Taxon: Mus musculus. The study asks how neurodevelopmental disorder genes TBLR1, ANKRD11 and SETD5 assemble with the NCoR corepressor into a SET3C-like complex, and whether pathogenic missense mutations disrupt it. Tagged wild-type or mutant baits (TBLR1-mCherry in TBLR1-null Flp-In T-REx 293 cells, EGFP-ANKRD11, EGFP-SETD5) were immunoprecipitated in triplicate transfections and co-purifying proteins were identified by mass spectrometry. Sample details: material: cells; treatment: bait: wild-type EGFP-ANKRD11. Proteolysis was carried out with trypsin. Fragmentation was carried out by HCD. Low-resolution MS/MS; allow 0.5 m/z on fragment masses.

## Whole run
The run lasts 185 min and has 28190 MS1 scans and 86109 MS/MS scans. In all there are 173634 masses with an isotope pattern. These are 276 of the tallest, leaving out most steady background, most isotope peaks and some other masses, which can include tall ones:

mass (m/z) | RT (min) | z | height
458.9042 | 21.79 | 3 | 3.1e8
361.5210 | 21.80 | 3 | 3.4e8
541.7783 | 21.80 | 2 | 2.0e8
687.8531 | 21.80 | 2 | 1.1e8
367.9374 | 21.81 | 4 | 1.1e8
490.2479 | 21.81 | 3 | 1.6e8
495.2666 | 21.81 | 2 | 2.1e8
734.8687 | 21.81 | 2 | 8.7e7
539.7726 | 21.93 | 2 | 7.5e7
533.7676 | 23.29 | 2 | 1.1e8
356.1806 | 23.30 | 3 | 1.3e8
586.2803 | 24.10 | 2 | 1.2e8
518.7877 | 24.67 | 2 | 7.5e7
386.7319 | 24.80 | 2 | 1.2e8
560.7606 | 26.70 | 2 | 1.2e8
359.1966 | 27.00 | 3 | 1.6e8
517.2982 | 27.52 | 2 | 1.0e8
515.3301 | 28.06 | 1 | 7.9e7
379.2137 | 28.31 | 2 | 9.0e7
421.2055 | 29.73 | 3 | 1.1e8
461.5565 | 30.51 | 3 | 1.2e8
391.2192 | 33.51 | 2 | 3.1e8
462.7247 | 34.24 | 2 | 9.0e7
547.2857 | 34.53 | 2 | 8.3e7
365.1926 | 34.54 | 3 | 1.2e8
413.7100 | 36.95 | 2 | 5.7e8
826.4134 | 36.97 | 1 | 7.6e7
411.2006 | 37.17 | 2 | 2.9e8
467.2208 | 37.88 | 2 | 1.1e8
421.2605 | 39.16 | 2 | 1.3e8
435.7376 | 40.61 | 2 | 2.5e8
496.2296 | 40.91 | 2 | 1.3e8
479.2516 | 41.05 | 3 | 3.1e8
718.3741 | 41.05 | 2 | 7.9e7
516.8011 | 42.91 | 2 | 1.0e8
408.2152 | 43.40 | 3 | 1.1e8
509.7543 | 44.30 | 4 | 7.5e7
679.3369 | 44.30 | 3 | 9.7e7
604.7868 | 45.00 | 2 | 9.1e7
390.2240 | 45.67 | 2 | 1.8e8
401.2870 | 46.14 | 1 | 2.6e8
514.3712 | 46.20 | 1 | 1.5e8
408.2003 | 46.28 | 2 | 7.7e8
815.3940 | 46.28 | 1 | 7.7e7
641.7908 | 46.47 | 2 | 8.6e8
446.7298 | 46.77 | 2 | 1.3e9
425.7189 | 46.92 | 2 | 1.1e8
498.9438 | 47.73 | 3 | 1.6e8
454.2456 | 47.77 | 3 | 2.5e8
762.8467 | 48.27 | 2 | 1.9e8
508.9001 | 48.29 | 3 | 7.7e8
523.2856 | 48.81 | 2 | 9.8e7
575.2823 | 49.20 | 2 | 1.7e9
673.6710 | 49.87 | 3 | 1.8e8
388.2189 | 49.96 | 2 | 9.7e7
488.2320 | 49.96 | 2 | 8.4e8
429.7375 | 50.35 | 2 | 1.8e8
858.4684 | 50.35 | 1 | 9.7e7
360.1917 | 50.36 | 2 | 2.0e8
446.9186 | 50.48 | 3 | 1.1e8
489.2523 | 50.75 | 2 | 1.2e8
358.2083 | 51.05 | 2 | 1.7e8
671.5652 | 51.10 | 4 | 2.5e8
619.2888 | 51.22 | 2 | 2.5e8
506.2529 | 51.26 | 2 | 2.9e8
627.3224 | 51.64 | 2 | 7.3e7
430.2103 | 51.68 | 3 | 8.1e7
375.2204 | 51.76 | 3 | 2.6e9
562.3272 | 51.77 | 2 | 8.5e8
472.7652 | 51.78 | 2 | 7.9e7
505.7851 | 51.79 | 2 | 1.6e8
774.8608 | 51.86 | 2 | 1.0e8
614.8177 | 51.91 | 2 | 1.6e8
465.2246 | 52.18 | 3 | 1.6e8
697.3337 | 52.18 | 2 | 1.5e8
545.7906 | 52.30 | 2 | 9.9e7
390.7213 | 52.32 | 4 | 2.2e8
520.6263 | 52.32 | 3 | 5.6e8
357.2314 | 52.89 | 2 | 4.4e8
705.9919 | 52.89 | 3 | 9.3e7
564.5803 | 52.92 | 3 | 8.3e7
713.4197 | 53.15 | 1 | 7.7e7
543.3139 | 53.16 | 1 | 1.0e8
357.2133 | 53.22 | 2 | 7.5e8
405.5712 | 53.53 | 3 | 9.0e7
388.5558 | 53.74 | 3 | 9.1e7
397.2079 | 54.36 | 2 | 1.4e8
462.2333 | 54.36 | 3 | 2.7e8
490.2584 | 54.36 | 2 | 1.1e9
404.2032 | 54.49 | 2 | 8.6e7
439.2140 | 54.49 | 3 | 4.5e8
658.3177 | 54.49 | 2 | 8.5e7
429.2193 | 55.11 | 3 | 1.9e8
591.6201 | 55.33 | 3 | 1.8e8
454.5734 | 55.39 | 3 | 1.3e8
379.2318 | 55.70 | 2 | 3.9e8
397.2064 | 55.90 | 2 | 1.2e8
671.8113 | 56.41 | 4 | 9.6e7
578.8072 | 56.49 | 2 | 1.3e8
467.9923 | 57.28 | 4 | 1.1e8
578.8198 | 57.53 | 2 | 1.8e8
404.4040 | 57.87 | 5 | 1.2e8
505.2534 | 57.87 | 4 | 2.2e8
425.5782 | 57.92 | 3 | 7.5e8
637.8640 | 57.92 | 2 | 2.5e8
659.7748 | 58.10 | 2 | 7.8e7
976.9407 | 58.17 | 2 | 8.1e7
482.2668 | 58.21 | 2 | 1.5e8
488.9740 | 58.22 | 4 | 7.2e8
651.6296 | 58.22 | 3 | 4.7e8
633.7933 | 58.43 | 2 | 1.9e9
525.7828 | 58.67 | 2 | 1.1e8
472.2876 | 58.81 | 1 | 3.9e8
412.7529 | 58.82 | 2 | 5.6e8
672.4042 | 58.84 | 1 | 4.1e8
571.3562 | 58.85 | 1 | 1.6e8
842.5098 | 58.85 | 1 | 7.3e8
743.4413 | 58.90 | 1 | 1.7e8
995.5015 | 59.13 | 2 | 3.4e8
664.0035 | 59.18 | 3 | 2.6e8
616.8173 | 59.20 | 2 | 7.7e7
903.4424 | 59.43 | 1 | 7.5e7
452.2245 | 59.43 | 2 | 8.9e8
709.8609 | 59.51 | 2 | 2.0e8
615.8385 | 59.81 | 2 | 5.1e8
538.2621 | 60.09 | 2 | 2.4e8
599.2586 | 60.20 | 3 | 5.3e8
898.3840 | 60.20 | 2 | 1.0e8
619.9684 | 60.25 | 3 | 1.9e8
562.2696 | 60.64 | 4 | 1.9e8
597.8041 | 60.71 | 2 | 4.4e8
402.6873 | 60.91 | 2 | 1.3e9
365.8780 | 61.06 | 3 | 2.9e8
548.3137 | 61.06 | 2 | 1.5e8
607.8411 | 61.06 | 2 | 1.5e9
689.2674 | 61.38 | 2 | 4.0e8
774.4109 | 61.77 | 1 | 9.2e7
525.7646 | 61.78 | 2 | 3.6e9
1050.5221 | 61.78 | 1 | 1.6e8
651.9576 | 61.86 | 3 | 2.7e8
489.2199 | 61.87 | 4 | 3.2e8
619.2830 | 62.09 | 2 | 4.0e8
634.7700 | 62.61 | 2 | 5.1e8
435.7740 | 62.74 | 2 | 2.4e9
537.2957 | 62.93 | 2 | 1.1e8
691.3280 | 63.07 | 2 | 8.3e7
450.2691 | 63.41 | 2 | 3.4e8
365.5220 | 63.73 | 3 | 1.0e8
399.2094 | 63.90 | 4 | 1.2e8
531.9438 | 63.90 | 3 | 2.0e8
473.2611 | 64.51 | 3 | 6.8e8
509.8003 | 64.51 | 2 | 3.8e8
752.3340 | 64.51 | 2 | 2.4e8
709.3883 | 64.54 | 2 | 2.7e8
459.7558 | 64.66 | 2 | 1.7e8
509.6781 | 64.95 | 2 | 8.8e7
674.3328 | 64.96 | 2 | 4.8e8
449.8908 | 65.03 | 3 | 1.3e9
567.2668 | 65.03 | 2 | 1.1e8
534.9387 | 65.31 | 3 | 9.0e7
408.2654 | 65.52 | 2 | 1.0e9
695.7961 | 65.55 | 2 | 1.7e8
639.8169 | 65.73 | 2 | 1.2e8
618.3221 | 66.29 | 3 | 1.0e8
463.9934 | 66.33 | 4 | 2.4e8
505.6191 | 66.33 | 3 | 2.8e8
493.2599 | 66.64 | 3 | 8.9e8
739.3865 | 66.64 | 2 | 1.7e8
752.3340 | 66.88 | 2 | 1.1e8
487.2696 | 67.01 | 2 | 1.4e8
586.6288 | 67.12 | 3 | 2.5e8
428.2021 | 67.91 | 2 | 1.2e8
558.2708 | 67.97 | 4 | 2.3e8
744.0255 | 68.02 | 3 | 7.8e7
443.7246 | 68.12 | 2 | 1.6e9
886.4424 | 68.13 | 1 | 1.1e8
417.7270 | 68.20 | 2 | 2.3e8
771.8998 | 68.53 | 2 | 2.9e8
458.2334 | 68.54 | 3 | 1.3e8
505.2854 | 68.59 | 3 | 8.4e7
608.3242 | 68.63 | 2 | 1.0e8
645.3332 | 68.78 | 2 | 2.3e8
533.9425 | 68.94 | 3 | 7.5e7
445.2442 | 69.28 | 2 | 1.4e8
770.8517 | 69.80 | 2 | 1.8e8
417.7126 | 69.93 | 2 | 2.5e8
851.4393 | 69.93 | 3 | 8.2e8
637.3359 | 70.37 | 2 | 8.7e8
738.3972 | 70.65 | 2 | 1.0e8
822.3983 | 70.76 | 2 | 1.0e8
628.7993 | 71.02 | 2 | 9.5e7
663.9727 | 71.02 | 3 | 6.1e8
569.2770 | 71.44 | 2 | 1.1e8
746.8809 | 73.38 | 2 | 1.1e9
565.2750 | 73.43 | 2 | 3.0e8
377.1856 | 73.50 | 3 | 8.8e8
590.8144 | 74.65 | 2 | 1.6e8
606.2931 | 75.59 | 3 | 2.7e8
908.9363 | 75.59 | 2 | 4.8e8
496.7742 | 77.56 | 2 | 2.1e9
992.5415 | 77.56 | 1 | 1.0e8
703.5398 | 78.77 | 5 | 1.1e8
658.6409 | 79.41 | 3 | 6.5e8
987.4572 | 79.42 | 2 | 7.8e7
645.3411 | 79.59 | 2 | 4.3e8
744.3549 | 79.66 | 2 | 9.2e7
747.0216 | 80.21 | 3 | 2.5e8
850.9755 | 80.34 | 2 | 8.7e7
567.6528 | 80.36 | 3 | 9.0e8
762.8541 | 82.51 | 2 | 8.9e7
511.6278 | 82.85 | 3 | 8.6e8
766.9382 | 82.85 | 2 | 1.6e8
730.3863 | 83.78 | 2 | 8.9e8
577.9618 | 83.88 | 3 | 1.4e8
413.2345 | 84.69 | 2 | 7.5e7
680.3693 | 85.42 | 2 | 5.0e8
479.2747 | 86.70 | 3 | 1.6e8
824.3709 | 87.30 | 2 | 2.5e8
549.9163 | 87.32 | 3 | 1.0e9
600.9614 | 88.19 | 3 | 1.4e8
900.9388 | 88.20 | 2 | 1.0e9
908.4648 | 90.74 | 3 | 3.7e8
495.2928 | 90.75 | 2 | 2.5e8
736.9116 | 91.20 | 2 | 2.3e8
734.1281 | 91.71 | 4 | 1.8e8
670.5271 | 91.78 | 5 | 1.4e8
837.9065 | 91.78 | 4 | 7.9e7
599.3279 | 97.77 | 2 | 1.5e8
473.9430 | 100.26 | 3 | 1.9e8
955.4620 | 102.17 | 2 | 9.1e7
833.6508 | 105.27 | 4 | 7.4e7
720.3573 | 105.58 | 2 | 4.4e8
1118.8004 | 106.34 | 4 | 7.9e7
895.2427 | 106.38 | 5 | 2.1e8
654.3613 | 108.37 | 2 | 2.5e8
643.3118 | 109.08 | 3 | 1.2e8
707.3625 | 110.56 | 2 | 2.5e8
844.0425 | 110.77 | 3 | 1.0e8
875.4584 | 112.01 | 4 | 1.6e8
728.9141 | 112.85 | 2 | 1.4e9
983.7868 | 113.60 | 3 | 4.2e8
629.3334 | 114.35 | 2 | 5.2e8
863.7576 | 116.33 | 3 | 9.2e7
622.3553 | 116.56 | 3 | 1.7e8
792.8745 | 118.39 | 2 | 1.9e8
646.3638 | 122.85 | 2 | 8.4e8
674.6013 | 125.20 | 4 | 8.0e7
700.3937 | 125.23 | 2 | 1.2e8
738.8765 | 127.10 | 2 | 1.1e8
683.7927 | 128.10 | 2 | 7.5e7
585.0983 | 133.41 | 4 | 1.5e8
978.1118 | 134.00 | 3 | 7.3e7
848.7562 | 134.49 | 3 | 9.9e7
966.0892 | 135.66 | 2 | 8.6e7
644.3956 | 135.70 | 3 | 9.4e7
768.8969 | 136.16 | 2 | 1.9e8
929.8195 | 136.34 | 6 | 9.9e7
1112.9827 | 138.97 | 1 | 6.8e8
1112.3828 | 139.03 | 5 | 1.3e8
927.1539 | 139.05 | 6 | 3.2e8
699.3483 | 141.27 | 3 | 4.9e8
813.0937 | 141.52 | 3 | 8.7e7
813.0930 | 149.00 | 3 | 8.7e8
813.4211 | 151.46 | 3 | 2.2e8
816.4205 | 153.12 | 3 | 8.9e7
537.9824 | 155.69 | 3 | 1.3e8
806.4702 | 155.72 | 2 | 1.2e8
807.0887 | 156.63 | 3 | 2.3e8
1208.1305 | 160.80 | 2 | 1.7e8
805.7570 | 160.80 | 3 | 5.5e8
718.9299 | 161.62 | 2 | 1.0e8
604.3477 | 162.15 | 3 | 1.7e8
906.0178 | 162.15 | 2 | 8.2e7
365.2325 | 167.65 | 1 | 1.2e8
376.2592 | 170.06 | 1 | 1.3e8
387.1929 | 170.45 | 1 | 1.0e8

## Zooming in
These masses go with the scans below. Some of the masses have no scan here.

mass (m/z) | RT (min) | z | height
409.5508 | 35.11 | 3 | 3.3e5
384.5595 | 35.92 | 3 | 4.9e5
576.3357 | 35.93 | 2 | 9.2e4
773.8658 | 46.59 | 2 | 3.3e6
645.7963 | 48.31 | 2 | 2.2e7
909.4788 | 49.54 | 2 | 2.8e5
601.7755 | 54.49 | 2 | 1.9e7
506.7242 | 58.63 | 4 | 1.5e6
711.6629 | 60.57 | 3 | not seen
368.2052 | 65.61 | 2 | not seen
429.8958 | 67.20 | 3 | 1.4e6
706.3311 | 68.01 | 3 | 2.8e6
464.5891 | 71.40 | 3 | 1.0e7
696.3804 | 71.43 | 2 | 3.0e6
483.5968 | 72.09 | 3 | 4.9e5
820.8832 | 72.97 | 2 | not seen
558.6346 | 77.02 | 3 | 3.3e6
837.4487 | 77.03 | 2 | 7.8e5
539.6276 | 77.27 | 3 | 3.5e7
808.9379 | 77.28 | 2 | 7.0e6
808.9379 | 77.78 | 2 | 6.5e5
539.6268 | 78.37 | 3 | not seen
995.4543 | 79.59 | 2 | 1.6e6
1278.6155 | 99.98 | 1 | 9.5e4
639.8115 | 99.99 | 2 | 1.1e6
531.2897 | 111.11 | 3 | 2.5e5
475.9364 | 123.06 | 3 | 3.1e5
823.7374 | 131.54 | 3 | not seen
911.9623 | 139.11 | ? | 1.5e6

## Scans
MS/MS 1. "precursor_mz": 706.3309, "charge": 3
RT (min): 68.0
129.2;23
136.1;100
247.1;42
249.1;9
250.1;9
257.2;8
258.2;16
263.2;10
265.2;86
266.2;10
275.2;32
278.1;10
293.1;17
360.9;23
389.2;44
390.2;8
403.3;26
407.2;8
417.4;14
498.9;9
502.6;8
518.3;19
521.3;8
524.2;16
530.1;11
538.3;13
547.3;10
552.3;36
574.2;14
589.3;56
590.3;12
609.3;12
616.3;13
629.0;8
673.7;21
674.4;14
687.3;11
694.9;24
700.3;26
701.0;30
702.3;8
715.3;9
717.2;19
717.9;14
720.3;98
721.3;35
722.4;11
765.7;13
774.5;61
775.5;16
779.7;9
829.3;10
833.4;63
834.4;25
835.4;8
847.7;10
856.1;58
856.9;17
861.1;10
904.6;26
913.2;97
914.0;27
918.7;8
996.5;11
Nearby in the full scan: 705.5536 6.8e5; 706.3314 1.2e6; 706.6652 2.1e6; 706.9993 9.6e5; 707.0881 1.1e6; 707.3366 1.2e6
Annotation: 275.2 -> y2 +QK, 403.3 -> y3 +K, 518.3 -> y4 +D, 589.3 -> y5 +A, 720.3 -> y6 +M, 360.9 -> y6++, 833.4 -> y7 +I, 417.4 -> y7++, 996.5 -> y8 +Y, 498.9 -> y8++, 774.5 -> y13++, 856.1 -> y14++ +Y, 913.2 -> y15++ +N, 293.1 -> b2 +EY, 407.2 -> b3 +N, 257.2 -> y2-H2O, 258.2 -> y2-NH3, 389.2 -> b3-H2O, 265.2 -> a2, 700.3 -> p-H2O+++, 136.1 -> imm(Y), 390.2 -> b3-H2O iso1, 590.3 -> y5 iso1, 721.3 -> y6 iso1, 834.4 -> y7 iso1
Top hit: EYNYNSHNVYIMADKQK
Match confidence: very strong, 99%

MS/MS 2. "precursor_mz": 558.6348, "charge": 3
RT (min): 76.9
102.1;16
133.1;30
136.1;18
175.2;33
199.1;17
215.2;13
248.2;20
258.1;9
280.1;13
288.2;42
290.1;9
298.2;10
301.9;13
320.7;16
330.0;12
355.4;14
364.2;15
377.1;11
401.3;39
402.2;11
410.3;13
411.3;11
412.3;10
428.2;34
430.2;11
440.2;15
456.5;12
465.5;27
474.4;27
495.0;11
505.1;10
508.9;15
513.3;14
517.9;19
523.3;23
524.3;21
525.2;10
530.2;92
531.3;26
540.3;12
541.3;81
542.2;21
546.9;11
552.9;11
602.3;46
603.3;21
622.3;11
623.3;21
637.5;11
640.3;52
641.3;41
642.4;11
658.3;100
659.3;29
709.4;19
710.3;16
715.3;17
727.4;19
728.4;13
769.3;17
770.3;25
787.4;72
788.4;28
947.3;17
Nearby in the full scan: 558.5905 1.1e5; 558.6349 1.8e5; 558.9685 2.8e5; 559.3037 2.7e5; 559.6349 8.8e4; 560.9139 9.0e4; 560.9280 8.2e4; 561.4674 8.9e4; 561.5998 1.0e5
Annotation: 175.2 -> y1 +R, 288.2 -> y2 +L, 401.3 -> y3 +I, 530.2 -> y4 +E, 658.3 -> y5 +Q, 787.4 -> y6 +E, 947.3 -> y7 +C[+57.0215], 474.4 -> y7++, 517.9 -> y8++ +S, 428.2 -> b3 +EK[+57.0215]L, 541.3 -> b4 +I, 640.3 -> b5 +V, 320.7 -> b5++, 727.4 -> b6 +S, 364.2 -> b6++, 637.5 -> b10++, 770.3 -> y6-NH3, 523.3 -> b4-H2O, 622.3 -> b5-H2O, 623.3 -> b5-NH3, 709.4 -> b6-H2O, 513.3 -> y4-NH3 or a4, 552.9 -> p-H2O+++, 402.2 -> y3 iso1, 531.3 -> y4 iso1, 542.2 -> b4 iso1, 659.3 -> y5 iso1, 788.4 -> y6 iso1
Top hit: EK[+57.0215]LIVSC[+57.0215]EQEILR
Match confidence: weak, 55%
Other candidates: [+57.0215]-EKLIVSC[+57.0215]EQEILR, very weak, 10%; E[+57.0215]KLIVSC[+57.0215]EQEILR, very weak, 5%; something else, very weak, 30%
These differ only in where the modification sits.

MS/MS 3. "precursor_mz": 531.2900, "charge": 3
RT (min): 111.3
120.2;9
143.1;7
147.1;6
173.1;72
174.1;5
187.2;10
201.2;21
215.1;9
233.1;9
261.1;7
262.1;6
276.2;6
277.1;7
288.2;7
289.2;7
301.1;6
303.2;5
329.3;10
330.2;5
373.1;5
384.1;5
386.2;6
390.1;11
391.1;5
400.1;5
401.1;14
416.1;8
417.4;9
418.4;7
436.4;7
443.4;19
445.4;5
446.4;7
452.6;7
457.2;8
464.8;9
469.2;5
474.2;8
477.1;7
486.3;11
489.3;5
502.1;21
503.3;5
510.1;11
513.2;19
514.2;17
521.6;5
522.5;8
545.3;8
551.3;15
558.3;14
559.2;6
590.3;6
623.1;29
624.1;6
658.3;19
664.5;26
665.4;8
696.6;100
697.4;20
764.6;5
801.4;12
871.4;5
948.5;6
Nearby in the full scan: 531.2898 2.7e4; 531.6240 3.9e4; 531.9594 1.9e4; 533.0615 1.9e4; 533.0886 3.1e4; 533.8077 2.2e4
Annotation: 147.1 -> y1 +K, 303.2 -> y2 +R, 416.1 -> y3 +L, 545.3 -> y4 +E, 658.3 -> y5 +L, 871.4 -> y7 +NV, 436.4 -> y7++, 502.1 -> y8++ +M, 558.3 -> y9++ +L, 623.1 -> y10++ +E, 696.6 -> y11++ +M[+15.9949], 464.8 -> y11+++, 201.2 -> b2 +SI, 477.1 -> b4 +M[+15.9949]E, 590.3 -> b5 +L, 173.1 -> a2
Top hit: SIM[+15.9949]ELMNVLELRK
Match confidence: very strong, 99%

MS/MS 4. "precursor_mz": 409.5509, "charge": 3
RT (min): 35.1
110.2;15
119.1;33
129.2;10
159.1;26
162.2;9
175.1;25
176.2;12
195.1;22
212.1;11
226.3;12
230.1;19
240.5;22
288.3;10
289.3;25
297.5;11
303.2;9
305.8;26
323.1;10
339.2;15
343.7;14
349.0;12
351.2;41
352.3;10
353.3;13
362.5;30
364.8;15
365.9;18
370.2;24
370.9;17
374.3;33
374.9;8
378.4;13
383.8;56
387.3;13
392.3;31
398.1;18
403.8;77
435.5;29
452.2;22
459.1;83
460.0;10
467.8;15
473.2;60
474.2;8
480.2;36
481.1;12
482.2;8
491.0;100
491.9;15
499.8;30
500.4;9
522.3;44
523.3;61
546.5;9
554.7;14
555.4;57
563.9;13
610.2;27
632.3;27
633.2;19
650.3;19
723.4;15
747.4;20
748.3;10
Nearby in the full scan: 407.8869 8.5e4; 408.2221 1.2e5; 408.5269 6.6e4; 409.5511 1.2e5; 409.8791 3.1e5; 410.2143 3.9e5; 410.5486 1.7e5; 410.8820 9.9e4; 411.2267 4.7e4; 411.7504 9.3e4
Annotation: 175.1 -> y1 +R, 288.3 -> y2 +I, 522.3 -> y4 +SF, 650.3 -> y5 +Q, 747.4 -> y6 +P, 374.3 -> y6++, 351.2 -> b3 +RGH, 480.2 -> b4 +E, 289.3 -> b5++ +P, 353.3 -> b6++ +Q, 129.2 -> a1, 452.2 -> a4, 403.8 -> p-H2O+++, 110.2 -> imm(H), 352.3 -> b3 iso1, 481.1 -> b4 iso1, 748.3 -> y6 iso1
Top hit: RGHEPQSFIR
Match confidence: very strong, 99%

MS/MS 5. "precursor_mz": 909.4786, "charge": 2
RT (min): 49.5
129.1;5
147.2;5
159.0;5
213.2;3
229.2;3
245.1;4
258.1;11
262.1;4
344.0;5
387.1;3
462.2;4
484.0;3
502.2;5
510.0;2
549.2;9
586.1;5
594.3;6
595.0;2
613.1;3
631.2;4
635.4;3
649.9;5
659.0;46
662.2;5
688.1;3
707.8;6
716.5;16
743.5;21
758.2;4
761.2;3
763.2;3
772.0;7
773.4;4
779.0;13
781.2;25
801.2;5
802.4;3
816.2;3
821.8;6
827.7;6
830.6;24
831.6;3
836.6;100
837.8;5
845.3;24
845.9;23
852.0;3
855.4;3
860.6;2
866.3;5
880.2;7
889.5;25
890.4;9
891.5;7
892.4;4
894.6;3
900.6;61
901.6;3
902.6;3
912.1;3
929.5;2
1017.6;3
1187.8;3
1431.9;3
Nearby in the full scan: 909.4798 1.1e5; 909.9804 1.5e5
Annotation: 147.2 -> y1 +K, 262.1 -> y2 +D, 462.2 -> y4 +EA, 549.2 -> y5 +S, 662.2 -> y6 +L, 889.5 -> y8 +GK[+42.0470], 1017.6 -> y9 +K, 1187.8 -> y11 +GL, 594.3 -> y11++, 659.0 -> y12++ +E, 716.5 -> y13++ +D, 781.2 -> y14++ +E, 830.6 -> y15++ +V, 159.0 -> b2 +SA, 258.1 -> b3 +V, 387.1 -> b4 +E, 502.2 -> b5 +D, 631.2 -> b6 +E, 688.1 -> b7 +G, 801.2 -> b8 +L, 929.5 -> b9 +K, 743.5 -> b14++, 779.0 -> b15++ +A, 836.6 -> b16++ +D, 129.1 -> y1-H2O, 245.1 -> y2-NH3, 613.1 -> b6-H2O, 773.4 -> a8, 900.6 -> p-H2O++, 802.4 -> b8 iso1, 890.4 -> y8 iso1
Top hit: SAVEDEGLKGK[+42.0470]LSEADK
Match confidence: weak, 45%
Other candidates: SAVEDEGLKGK[+42.0470]ISEADK, weak, 45%; something else, very weak, 10%
Leucine and isoleucine cannot be told apart here.

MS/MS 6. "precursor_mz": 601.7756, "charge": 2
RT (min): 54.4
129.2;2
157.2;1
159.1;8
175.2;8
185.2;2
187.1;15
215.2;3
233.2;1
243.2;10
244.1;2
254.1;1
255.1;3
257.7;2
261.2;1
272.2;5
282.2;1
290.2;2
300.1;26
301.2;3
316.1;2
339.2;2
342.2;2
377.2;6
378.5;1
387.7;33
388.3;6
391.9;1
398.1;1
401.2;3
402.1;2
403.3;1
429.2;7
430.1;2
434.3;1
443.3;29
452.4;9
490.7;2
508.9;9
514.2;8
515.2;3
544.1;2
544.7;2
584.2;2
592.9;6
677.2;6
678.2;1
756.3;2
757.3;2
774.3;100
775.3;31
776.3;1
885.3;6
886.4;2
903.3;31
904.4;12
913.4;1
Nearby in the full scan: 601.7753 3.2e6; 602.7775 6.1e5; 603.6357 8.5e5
Annotation: 175.2 -> y1 +R, 377.2 -> y3 +SD, 514.2 -> y4 +H, 677.2 -> y5 +Y, 339.2 -> y5++, 774.3 -> y6 +P, 387.7 -> y6++, 903.3 -> y7 +E, 452.4 -> y7++, 508.9 -> y8++ +I, 187.1 -> b2 +DA, 300.1 -> b3 +I, 429.2 -> b4 +E, 913.4 -> b8, 757.3 -> y6-NH3, 885.3 -> y7-H2O, 443.3 -> y7-H2O++, 159.1 -> a2, 401.2 -> a4, 592.9 -> p-H2O++, 430.1 -> b4 iso1, 515.2 -> y4 iso1, 678.2 -> y5 iso1, 775.3 -> y6 iso1, 904.4 -> y7 iso1
Top hit: DAIEPYHSDR
Match confidence: very strong, 99%

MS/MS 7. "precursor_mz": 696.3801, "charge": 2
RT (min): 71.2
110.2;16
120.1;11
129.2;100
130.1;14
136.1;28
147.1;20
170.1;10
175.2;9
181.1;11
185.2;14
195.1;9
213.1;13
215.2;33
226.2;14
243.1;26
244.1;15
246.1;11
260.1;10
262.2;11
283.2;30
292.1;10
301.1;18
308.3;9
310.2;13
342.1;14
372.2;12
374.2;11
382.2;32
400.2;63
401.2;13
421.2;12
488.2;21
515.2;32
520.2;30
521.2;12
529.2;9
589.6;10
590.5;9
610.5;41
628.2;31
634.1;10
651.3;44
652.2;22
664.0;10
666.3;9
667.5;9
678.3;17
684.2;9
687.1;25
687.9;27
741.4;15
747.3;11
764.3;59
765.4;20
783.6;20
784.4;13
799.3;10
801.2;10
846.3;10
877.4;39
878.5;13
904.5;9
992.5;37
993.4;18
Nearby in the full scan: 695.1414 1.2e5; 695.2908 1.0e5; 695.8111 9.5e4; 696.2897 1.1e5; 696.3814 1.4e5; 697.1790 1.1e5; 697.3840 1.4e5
Annotation: 147.1 -> y1 +K, 260.1 -> y2 +I, 374.2 -> y3 +N, 488.2 -> y4 +N, 651.3 -> y5 +Y, 764.3 -> y6 +L, 877.4 -> y7 +I, 992.5 -> y8 +D, 610.5 -> y10++ +KV, 301.1 -> b3 +GDK, 400.2 -> b4 +V, 515.2 -> b5 +D, 628.2 -> b6 +I, 741.4 -> b7 +L, 904.5 -> b8 +Y, 243.1 -> y2-NH3, 747.3 -> y6-NH3, 382.2 -> b4-H2O, 372.2 -> a4, 136.1 -> imm(Y), 401.2 -> b4 iso1, 652.2 -> y5 iso1, 765.4 -> y6 iso1, 878.5 -> y7 iso1, 993.4 -> y8 iso1
Top hit: GDKVDILYNNIK
Match confidence: very strong, 99%

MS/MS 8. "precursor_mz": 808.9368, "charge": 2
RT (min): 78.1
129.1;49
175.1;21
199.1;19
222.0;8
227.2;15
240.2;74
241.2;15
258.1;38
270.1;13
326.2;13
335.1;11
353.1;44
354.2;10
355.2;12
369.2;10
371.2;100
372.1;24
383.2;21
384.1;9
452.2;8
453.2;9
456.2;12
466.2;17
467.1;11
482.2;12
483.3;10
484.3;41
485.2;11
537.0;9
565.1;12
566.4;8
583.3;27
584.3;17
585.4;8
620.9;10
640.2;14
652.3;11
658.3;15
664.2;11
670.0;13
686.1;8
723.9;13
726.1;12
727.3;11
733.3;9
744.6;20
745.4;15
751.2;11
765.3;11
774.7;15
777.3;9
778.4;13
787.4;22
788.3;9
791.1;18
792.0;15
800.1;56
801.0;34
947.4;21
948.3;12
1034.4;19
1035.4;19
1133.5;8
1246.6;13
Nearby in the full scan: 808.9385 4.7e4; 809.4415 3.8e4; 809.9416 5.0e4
Annotation: 175.1 -> y1 +R, 658.3 -> y5, 787.4 -> y6 +E, 947.4 -> y7 +C[+57.0215], 1034.4 -> y8 +S, 1133.5 -> y9 +V, 1246.6 -> y10 +I, 744.6 -> y12++ +KL, 258.1 -> b2 +EK, 371.2 -> b3 +L, 484.3 -> b4 +I, 583.3 -> b5 +V, 270.1 -> y2-H2O, 383.2 -> y3-H2O, 240.2 -> b2-H2O, 353.1 -> b3-H2O, 466.2 -> b4-H2O, 566.4 -> b5-NH3, 652.3 -> b6-H2O, 456.2 -> a4, 800.1 -> p-H2O++, 372.1 -> b3 iso1, 485.2 -> b4 iso1, 788.3 -> y6 iso1, 948.3 -> y7 iso1
Top hit: EKLIVSC[+57.0215]EQEILR
Match confidence: very strong, 99%

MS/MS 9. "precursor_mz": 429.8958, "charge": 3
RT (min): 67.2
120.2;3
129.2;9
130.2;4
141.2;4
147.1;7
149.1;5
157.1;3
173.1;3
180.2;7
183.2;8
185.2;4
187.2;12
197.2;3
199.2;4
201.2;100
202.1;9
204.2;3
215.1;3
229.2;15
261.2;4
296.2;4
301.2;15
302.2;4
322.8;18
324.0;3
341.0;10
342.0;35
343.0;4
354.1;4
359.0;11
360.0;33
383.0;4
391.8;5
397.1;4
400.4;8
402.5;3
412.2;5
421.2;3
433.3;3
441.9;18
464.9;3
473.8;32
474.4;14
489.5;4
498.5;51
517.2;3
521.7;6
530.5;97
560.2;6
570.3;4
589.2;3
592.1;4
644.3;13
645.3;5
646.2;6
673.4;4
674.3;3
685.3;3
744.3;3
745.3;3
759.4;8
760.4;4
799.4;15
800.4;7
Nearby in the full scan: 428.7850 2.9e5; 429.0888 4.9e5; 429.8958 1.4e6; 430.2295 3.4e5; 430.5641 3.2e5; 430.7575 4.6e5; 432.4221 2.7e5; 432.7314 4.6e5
Annotation: 147.1 -> y1 +K, 204.2 -> y2 +G, 301.2 -> y3 +P, 570.3 -> y5 +RL, 685.3 -> y6 +D, 799.4 -> y7 +N, 400.4 -> y7++, 473.8 -> y8++ +M[+15.9949], 530.5 -> y9++ +L, 229.2 -> b2 +DL, 360.0 -> b6++, 129.2 -> y1-H2O, 187.2 -> y2-NH3, 201.2 -> a2, 800.4 -> y7 iso1
Top hit: DLLM[+15.9949]NDRLPGK
Match confidence: strong, 90%

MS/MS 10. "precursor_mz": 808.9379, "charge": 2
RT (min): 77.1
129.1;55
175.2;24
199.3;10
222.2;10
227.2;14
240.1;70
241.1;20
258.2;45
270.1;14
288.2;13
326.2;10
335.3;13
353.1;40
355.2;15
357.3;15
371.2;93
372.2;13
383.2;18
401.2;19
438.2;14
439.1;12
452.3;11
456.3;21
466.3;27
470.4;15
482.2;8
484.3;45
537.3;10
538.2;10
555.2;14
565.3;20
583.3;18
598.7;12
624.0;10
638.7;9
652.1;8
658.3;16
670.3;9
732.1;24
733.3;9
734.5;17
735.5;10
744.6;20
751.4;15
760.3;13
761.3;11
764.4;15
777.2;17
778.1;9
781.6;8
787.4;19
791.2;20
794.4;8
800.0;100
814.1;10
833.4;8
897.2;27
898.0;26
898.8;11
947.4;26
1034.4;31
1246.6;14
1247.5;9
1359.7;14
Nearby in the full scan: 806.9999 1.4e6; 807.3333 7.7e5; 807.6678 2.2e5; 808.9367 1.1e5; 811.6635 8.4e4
Same precursor as scan 8. Recurring here: that scan's b5, y1, y5, y6, y7, y8, y10 and y12++.
Annotation: 175.2 -> y1 +R, 288.2 -> y2 +L, 401.2 -> y3 +I, 658.3 -> y5 +QE, 787.4 -> y6 +E, 947.4 -> y7 +C[+57.0215], 1034.4 -> y8 +S, 1246.6 -> y10 +IV, 624.0 -> y10++, 1359.7 -> y11 +L, 744.6 -> y12++ +K, 258.2 -> b2 +EK, 371.2 -> b3 +L, 484.3 -> b4 +I, 583.3 -> b5 +V, 670.3 -> b6 +S, 270.1 -> y2-H2O, 383.2 -> y3-H2O, 240.1 -> b2-H2O, 353.1 -> b3-H2O, 466.3 -> b4-H2O, 565.3 -> b5-H2O, 456.3 -> a4, 800.0 -> p-H2O++, 372.2 -> b3 iso1, 1247.5 -> y10 iso1
Top hit: EKLIVSC[+57.0215]EQEILR
Match confidence: very strong, 99%

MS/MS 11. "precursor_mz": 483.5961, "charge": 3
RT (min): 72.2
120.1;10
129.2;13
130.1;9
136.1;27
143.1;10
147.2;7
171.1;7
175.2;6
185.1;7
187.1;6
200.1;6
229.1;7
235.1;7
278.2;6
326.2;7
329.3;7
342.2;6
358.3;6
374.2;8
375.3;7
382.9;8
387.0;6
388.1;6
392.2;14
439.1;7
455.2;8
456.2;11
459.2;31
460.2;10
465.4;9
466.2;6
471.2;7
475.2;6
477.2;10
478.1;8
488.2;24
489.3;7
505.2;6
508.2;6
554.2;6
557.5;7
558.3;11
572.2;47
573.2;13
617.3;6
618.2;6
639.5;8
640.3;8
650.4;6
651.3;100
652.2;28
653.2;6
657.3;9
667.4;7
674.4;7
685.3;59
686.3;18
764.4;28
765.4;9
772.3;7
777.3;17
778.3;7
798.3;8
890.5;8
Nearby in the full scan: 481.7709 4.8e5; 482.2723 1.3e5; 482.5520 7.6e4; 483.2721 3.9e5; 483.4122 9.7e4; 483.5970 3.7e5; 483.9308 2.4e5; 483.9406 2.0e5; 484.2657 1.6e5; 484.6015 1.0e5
Relative to scan 7, the neutral mass is about 57.02 Da heavier. Recurring here: scan 7's y1, y3, y4, y5 and y6. Moved by the same mass: scan 7's b5 to 572.2, b6 to 685.3, b7 to 798.3.
Annotation: 147.2 -> y1 +K, 374.2 -> y3 +NI, 488.2 -> y4 +N, 651.3 -> y5 +Y, 764.4 -> y6 +L, 382.9 -> y6++, 229.1 -> b4++, 572.2 -> b5 +D, 685.3 -> b6 +I, 798.3 -> b7 +L, 471.2 -> y4-NH3, 554.2 -> b5-H2O, 136.1 -> imm(Y), 489.3 -> y4 iso1, 573.2 -> b5 iso1, 652.2 -> y5 iso1, 686.3 -> b6 iso1, 765.4 -> y6 iso1
Top hit: GDK[+57.0215]VDILYNNIK
Match confidence: weak, 50%
Other candidates: [+57.0215]-GDKVDILYNNIK, very weak, 15%; something else, very weak, 35%
These differ only in where the modification sits.

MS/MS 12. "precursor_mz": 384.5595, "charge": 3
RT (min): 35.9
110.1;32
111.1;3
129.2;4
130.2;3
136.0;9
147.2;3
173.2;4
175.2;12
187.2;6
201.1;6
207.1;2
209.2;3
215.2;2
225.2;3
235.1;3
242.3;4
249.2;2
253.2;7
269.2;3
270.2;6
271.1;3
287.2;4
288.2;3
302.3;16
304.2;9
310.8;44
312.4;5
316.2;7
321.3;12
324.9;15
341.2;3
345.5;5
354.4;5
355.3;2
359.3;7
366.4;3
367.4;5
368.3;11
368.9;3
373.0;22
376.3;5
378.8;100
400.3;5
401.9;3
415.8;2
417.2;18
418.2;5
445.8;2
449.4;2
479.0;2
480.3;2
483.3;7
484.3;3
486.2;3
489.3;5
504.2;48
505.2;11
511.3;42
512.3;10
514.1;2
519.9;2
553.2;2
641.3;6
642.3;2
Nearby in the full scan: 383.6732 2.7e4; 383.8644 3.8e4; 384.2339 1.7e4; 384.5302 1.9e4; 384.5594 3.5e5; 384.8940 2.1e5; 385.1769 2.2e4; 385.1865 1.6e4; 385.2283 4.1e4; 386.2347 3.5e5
Annotation: 175.2 -> y1 +R, 304.2 -> y2 +E, 417.2 -> y3 +I, 504.2 -> y4 +S, 641.3 -> y5 +H, 321.3 -> y5++, 270.2 -> b2 +LR, 136.0 -> b2++, 511.3 -> b4 +LQ, 324.9 -> b5++ +H, 368.3 -> b6++ +S, 378.8 -> p-H2O+++, 110.1 -> imm(H), 418.2 -> y3 iso1, 505.2 -> y4 iso1, 512.3 -> b4 iso1, 642.3 -> y5 iso1
Top hit: LRLQHSIER
Match confidence: very strong, 99%

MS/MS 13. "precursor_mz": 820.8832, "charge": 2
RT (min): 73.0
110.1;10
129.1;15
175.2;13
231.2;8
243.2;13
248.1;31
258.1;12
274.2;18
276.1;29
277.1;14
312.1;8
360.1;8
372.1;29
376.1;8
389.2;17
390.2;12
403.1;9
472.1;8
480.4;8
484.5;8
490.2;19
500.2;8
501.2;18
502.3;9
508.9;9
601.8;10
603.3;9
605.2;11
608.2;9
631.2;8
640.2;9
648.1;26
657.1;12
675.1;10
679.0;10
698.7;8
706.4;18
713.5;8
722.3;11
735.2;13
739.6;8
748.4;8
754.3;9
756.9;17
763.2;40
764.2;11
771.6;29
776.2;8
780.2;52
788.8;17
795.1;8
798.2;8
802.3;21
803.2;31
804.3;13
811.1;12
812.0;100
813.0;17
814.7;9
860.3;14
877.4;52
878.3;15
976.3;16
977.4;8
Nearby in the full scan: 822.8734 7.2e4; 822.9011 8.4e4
Annotation: 175.2 -> y1 +R, 274.2 -> y2 +V, 403.1 -> y3 +E, 490.2 -> y4 +S, 605.2 -> y5 +D, 706.4 -> y6 +T, 763.2 -> y7 +G, 877.4 -> y8 +N, 976.3 -> y9 +V, 756.9 -> y13++, 276.1 -> b2 +QF, 389.2 -> b3 +I, 258.1 -> b2-H2O, 372.1 -> b3-NH3, 500.2 -> b4-H2O, 501.2 -> b4-NH3, 248.1 -> a2, 860.3 -> b7-H2O or y8-NH3, 812.0 -> p-H2O++, 977.4 -> y9 iso1
Top hit: QFIEM[+15.9949]VNGTDSEVR
Match confidence: very strong, 99%

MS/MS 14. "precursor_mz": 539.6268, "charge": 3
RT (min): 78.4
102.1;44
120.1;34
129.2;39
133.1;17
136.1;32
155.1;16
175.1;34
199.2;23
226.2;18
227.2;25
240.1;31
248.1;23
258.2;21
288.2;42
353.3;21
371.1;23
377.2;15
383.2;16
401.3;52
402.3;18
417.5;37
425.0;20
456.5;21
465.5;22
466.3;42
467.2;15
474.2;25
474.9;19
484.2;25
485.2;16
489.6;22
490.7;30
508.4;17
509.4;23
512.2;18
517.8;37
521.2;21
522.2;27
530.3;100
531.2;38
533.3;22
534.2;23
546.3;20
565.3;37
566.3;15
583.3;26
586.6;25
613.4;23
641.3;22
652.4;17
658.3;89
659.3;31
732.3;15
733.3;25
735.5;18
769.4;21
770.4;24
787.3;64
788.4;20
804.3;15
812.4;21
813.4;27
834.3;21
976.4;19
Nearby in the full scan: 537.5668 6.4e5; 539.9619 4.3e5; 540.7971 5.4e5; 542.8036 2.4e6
The same neutral mass as scan 8, at another charge and at about the same time. The peaks in common include that scan's b2, b3, b4, b5, y1, y5 and y6.
Annotation: 175.1 -> y1 +R, 288.2 -> y2 +L, 401.3 -> y3 +I, 530.3 -> y4 +E, 658.3 -> y5 +Q, 787.3 -> y6 +E, 474.2 -> y7++ +C[+57.0215], 517.8 -> y8++ +S, 258.2 -> b2 +EK, 371.1 -> b3 +L, 484.2 -> b4 +I, 583.3 -> b5 +V, 383.2 -> y3-H2O, 512.2 -> y4-H2O, 641.3 -> y5-NH3, 770.4 -> y6-NH3, 735.5 -> y12-H2O++, 353.3 -> b3-H2O, 466.3 -> b4-H2O, 565.3 -> b5-H2O, 652.4 -> b6-H2O, 812.4 -> b7-H2O, 102.1 -> a1, 402.3 -> y3 iso1, 531.2 -> y4 iso1, 659.3 -> y5 iso1, 788.4 -> y6 iso1
Top hit: EKLIVSC[+57.0215]EQEILR
Match confidence: very strong, 99%

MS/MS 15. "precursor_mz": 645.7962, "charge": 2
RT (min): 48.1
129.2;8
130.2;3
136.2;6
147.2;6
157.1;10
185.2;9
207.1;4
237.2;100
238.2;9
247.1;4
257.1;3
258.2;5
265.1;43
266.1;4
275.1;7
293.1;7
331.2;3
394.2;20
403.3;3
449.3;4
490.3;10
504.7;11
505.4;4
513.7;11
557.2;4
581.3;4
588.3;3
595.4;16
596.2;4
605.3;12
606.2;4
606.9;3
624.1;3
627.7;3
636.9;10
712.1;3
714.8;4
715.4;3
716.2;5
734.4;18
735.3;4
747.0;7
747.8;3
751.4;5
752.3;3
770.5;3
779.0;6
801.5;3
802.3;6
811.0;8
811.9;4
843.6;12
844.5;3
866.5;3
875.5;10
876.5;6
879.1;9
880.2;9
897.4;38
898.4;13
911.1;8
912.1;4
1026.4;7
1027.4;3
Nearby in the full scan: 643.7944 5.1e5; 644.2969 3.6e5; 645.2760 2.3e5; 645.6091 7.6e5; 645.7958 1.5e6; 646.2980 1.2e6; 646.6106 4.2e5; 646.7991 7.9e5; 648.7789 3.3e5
Annotation: 147.2 -> y1 +K, 275.1 -> y2 +Q, 403.3 -> y3 +K, 490.3 -> y4 +S, 605.3 -> y5 +D, 734.4 -> y6 +E, 897.4 -> y7 +Y, 449.3 -> y7++, 1026.4 -> y8 +E, 513.7 -> y8++, 595.4 -> y9++ +Y, 265.1 -> b2 +TY, 394.2 -> b3 +E, 557.2 -> b4 +Y, 129.2 -> y1-H2O, 257.1 -> y2-H2O, 258.2 -> y2-NH3, 588.3 -> y5-NH3, 504.7 -> y8-H2O++, 247.1 -> b2-H2O, 237.2 -> a2, 636.9 -> p-H2O++, 136.2 -> imm(Y), 606.2 -> y5 iso1, 735.3 -> y6 iso1, 898.4 -> y7 iso1, 1027.4 -> y8 iso1
Top hit: TYEYEDSKQK
Match confidence: very strong, 99%

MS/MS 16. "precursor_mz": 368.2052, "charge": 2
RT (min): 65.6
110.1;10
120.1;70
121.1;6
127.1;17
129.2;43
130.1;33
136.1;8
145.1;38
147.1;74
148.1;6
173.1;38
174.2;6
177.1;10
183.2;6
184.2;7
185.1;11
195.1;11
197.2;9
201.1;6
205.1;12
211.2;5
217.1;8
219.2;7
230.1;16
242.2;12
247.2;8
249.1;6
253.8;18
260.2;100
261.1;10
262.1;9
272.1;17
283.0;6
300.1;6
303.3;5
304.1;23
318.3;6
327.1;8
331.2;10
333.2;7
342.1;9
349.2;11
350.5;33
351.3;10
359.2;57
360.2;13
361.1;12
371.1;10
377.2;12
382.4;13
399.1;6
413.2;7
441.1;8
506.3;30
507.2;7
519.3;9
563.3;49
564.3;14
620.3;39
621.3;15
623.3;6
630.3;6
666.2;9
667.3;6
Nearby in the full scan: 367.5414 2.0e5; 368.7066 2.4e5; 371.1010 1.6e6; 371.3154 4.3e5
Annotation: 147.1 -> y1 +K, 260.2 -> y2 +L, 506.3 -> y4 +FV, 253.8 -> y4++, 563.3 -> y5 +G, 620.3 -> y6 +G, 173.1 -> b2 +DG, 230.1 -> b3 +G, 377.2 -> b4 +F, 242.2 -> y2-H2O, 145.1 -> a2, 120.1 -> imm(F), 507.2 -> y4 iso1, 564.3 -> y5 iso1, 621.3 -> y6 iso1
Top hit: DGGFVLK
Match confidence: very strong, 99%

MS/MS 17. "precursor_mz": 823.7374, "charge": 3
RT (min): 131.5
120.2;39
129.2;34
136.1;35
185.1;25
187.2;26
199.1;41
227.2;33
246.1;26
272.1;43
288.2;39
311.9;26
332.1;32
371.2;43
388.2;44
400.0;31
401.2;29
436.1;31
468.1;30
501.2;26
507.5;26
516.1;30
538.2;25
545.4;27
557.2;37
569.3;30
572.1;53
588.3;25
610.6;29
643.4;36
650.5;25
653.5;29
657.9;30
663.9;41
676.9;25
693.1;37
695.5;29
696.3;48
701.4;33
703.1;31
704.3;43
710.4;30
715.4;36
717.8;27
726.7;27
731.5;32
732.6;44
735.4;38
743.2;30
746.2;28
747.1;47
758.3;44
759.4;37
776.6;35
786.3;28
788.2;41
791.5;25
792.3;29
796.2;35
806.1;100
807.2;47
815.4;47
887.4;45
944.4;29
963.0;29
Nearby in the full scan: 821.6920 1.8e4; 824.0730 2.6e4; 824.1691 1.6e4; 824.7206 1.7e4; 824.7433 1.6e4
Annotation: 246.1 -> y2 +AR, 388.2 -> y4 +AA, 501.2 -> y5 +L, 643.4 -> y7 +AA, 758.3 -> y8 +D, 887.4 -> y9 +E, 272.1 -> b3 +LSA, 726.7 -> b14++, 791.5 -> b15++ +E, 717.8 -> b14-H2O++, 136.1 -> imm(Y)
Top hit: LSAITMALQYGSESEEDAALAAAR isolated at M+1
Match confidence: strong, 90%

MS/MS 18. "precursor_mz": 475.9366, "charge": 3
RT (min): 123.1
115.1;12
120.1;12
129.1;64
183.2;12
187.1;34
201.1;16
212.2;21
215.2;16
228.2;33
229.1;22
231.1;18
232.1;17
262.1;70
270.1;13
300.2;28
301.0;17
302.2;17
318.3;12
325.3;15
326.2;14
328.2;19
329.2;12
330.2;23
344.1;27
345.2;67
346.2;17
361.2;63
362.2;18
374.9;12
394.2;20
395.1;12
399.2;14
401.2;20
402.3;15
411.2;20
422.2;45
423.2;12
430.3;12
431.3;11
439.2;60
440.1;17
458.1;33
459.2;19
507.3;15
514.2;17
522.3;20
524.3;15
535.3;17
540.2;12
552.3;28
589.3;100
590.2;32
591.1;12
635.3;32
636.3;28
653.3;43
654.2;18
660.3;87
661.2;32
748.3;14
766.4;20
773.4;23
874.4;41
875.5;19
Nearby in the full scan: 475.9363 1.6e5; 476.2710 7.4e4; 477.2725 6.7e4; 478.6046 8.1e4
Annotation: 262.1 -> y2 +KD, 361.2 -> y3 +V, 589.3 -> y5 +DI, 660.3 -> y6 +A, 773.4 -> y7 +L, 874.4 -> y8 +T, 212.2 -> b3 +GGP, 439.2 -> b5 +NI, 552.3 -> b6 +I, 653.3 -> b7 +T, 766.4 -> b8 +L, 344.1 -> y3-NH3, 422.2 -> b5-NH3, 535.3 -> b6-NH3, 318.3 -> b7-H2O++, 374.9 -> b8-H2O++, 411.2 -> a5, 362.2 -> y3 iso1, 423.2 -> b5-NH3 iso1, 440.1 -> b5 iso1, 590.2 -> y5 iso1, 654.2 -> b7 iso1, 661.2 -> y6 iso1, 875.5 -> y8 iso1
Top hit: GGPNIITLADIVKD
Match confidence: very strong, 99%

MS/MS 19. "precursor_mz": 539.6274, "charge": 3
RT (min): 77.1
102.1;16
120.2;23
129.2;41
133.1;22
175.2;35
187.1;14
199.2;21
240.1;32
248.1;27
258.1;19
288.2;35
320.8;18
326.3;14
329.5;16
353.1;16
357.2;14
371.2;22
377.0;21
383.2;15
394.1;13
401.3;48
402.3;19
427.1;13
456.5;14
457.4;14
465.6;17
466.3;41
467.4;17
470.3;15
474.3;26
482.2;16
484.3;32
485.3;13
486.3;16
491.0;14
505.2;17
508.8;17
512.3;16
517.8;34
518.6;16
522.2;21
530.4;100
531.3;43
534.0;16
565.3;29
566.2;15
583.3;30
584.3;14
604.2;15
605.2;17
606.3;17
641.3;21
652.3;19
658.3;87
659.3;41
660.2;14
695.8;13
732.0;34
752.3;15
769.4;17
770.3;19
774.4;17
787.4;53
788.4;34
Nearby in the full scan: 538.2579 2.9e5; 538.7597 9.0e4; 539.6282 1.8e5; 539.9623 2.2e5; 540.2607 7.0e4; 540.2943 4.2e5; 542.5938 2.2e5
The same neutral mass as scan 10, in a different charge state and at about the same time. Shared peaks include scan 10's b3, b4, b5, y1, y2, y3, y5 and y6.
Annotation: 175.2 -> y1 +R, 288.2 -> y2 +L, 401.3 -> y3 +I, 530.4 -> y4 +E, 658.3 -> y5 +Q, 787.4 -> y6 +E, 394.1 -> y6++, 474.3 -> y7++ +C[+57.0215], 517.8 -> y8++ +S, 258.1 -> b2 +EK, 371.2 -> b3 +L, 484.3 -> b4 +I, 583.3 -> b5 +V, 383.2 -> y3-H2O, 512.3 -> y4-H2O, 641.3 -> y5-NH3, 240.1 -> b2-H2O, 353.1 -> b3-H2O, 466.3 -> b4-H2O, 565.3 -> b5-H2O, 102.1 -> a1, 467.4 -> b4-H2O iso1, 485.3 -> b4 iso1, 531.3 -> y4 iso1, 566.2 -> b5-H2O iso1, 584.3 -> b5 iso1, 659.3 -> y5 iso1, 788.4 -> y6 iso1
Top hit: EKLIVSC[+57.0215]EQEILR
Match confidence: very strong, 99%

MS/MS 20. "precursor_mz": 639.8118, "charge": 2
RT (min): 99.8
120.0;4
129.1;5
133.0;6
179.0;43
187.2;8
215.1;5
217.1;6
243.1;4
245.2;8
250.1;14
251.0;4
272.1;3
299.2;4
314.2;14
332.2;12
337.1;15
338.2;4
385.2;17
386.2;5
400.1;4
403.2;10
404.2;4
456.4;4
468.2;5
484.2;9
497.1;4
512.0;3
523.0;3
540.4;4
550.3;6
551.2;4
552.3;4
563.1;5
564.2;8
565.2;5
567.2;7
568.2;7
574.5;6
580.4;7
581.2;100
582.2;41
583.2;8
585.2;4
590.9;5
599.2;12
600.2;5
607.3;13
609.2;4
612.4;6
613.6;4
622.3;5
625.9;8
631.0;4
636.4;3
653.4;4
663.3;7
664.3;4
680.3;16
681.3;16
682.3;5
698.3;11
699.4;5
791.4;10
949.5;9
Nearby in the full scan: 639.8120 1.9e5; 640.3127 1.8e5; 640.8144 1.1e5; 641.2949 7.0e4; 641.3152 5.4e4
Annotation: 179.0 -> y1 +C[+57.0215], 250.1 -> y2 +A, 337.1 -> y3 +S, 484.2 -> y4 +F, 581.2 -> y5 +P, 680.3 -> y6 +V, 215.1 -> b2 +TI, 400.1 -> b4 +AN, 599.2 -> b6 +QA, 698.3 -> b7 +V, 564.2 -> y5-NH3, 187.2 -> a2, 120.0 -> imm(F), 582.2 -> y5 iso1, 600.2 -> b6 iso1, 699.4 -> b7 iso1
Top hit: TIANQAVPFSAC[+57.0215]
Match confidence: very strong, 99%

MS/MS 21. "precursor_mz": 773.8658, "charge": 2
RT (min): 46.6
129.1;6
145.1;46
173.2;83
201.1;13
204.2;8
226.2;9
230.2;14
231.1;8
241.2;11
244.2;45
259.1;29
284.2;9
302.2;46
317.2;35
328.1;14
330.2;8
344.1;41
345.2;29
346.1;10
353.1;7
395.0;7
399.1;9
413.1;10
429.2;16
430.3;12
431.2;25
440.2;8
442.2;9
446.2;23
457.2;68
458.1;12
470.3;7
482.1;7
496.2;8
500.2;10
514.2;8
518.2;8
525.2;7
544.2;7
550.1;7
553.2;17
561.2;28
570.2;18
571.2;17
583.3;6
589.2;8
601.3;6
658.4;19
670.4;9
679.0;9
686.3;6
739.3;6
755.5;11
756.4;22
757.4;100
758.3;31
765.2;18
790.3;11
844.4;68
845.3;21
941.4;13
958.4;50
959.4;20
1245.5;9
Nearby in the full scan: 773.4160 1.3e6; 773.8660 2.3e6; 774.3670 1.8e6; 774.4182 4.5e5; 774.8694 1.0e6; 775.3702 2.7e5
Annotation: 244.2 -> y2 +PK, 345.2 -> y3 +T, 446.2 -> y4 +T, 561.2 -> y5 +D, 757.4 -> y7 +PV, 844.4 -> y8 +S, 958.4 -> y9 +N, 1245.5 -> y12 +ESA, 173.2 -> b2 +TA, 302.2 -> b3 +E, 431.2 -> b4 +E, 518.2 -> b5 +S, 589.2 -> b6 +A, 790.3 -> b8 +NS, 129.1 -> y1-H2O, 226.2 -> y2-H2O, 328.1 -> y3-NH3, 429.2 -> y4-NH3, 544.2 -> y5-NH3, 739.3 -> y7-H2O, 941.4 -> y9-NH3, 679.0 -> y13-H2O++, 284.2 -> b3-H2O, 413.1 -> b4-H2O, 500.2 -> b5-H2O, 686.3 -> b7-NH3, 145.1 -> a2, 765.2 -> p-H2O++, 758.3 -> y7 iso1, 845.3 -> y8 iso1, 959.4 -> y9 iso1
Top hit: TAEESANSPVDTTPK
Match confidence: very strong, 99%

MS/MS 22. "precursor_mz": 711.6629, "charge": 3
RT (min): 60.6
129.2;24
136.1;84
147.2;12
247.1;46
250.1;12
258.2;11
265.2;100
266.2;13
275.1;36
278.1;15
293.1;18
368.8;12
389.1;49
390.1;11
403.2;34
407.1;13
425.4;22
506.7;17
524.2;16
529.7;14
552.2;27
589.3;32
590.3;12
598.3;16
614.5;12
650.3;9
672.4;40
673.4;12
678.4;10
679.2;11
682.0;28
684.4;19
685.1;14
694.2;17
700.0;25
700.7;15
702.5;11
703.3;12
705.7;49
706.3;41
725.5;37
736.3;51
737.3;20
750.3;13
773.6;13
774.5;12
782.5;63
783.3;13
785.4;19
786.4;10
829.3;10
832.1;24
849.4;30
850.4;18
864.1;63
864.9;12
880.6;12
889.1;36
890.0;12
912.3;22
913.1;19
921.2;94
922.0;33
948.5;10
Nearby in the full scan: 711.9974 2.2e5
Compared with scan 1, the neutral mass is about 16.00 Da heavier. The peaks in common include scan 1's b2, b3, y2, y3 and y5. Shifted by that mass, divided by the ion's charge: scan 1's y6 to 736.3, y6++ to 368.8, y7 to 849.4, y7++ to 425.4, y8++ to 506.7.
Annotation: 147.2 -> y1 +K, 275.1 -> y2 +Q, 403.2 -> y3 +K, 589.3 -> y5 +AD, 736.3 -> y6 +M[+15.9949], 368.8 -> y6++, 849.4 -> y7 +I, 425.4 -> y7++, 506.7 -> y8++ +Y, 682.0 -> y11++ +HNV, 725.5 -> y12++ +S, 782.5 -> y13++ +N, 864.1 -> y14++ +Y, 921.2 -> y15++ +N, 293.1 -> b2 +EY, 407.1 -> b3 +N, 258.2 -> y2-NH3, 389.1 -> b3-H2O, 265.2 -> a2, 552.2 -> b9-H2O++ or b4-H2O, 705.7 -> p-H2O+++, 136.1 -> imm(Y), 590.3 -> y5 iso1, 737.3 -> y6 iso1, 850.4 -> y7 iso1
Top hit: EYNYNSHNVYIM[+15.9949]ADKQK
Match confidence: very strong, 99%

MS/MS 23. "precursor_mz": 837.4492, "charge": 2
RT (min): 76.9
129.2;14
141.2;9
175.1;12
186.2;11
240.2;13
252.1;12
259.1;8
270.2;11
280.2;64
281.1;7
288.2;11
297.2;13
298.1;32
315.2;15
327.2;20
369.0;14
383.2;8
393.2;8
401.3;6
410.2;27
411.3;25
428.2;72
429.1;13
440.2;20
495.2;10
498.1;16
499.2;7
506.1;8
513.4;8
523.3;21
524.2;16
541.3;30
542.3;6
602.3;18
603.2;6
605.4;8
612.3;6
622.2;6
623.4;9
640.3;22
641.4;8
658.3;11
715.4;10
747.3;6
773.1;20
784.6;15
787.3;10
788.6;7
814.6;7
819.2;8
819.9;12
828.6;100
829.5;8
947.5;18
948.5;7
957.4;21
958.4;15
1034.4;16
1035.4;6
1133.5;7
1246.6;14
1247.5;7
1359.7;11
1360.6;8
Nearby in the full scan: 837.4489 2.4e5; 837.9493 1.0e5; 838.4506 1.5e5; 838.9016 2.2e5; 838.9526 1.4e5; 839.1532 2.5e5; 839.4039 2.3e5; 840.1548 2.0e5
Compared with scan 10, the neutral mass is about 57.02 Da heavier. Shared peaks include that scan's y2, y3, y5, y6, y7, y8, y10 and y11. Moved by the same mass, divided by the ion's charge: scan 10's b2 to 315.2, b3 to 428.2, b4 to 541.3, b5 to 640.3, y12++ to 773.1.
Annotation: 175.1 -> y1 +R, 288.2 -> y2 +L, 401.3 -> y3 +I, 658.3 -> y5 +QE, 787.3 -> y6 +E, 947.5 -> y7 +C[+57.0215], 1034.4 -> y8 +S, 1133.5 -> y9 +V, 1246.6 -> y10 +I, 1359.7 -> y11 +L, 773.1 -> y12++ +K[+57.0215], 315.2 -> b2 +EK[+57.0215], 428.2 -> b3 +L, 541.3 -> b4 +I, 640.3 -> b5 +V, 270.2 -> y2-H2O, 383.2 -> y3-H2O, 297.2 -> b2-H2O, 298.1 -> b2-NH3, 410.2 -> b3-H2O, 523.3 -> b4-H2O, 622.2 -> b5-H2O, 612.3 -> a5, 828.6 -> p-H2O++, 429.1 -> b3 iso1, 542.3 -> b4 iso1, 948.5 -> y7 iso1, 1035.4 -> y8 iso1, 1247.5 -> y10 iso1, 1360.6 -> y11 iso1
Top hit: EK[+57.0215]LIVSC[+57.0215]EQEILR
Match confidence: moderate, 65%
Other candidates: [+57.0215]-EKLIVSC[+57.0215]EQEILR, very weak, 5%; something else, very weak, 30%
These differ only in where the modification sits.

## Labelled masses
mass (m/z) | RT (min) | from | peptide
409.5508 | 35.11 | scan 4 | RGHEPQSFIR
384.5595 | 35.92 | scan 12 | LRLQHSIER
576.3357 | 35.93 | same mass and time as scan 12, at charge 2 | LRLQHSIER
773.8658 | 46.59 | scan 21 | TAEESANSPVDTTPK
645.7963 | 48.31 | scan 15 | TYEYEDSKQK
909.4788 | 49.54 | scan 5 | SAVEDEGLKGK[+42.0470]LSEADK (I or L uncertain)
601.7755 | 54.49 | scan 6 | DAIEPYHSDR
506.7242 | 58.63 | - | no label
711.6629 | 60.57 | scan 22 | EYNYNSHNVYIM[+15.9949]ADKQK
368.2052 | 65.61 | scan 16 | DGGFVLK
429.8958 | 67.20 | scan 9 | DLLM[+15.9949]NDRLPGK
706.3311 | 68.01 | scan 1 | EYNYNSHNVYIMADKQK
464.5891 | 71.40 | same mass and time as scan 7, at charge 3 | GDKVDILYNNIK
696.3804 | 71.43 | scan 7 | GDKVDILYNNIK
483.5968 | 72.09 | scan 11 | GDK[+57.0215]VDILYNNIK (uncertain)
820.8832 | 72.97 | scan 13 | QFIEM[+15.9949]VNGTDSEVR
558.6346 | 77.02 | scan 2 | EK[+57.0215]LIVSC[+57.0215]EQEILR (uncertain)
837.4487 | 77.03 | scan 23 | EK[+57.0215]LIVSC[+57.0215]EQEILR (uncertain)
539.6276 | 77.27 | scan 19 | EKLIVSC[+57.0215]EQEILR
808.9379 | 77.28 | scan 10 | EKLIVSC[+57.0215]EQEILR
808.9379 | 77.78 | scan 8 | EKLIVSC[+57.0215]EQEILR
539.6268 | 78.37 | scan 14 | EKLIVSC[+57.0215]EQEILR
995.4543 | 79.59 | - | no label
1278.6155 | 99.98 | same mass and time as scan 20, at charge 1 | TIANQAVPFSAC[+57.0215]
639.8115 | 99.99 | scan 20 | TIANQAVPFSAC[+57.0215]
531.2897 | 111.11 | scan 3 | SIM[+15.9949]ELMNVLELRK
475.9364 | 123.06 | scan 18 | GGPNIITLADIVKD
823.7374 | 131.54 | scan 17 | LSAITMALQYGSESEEDAALAAAR isolated at M+1
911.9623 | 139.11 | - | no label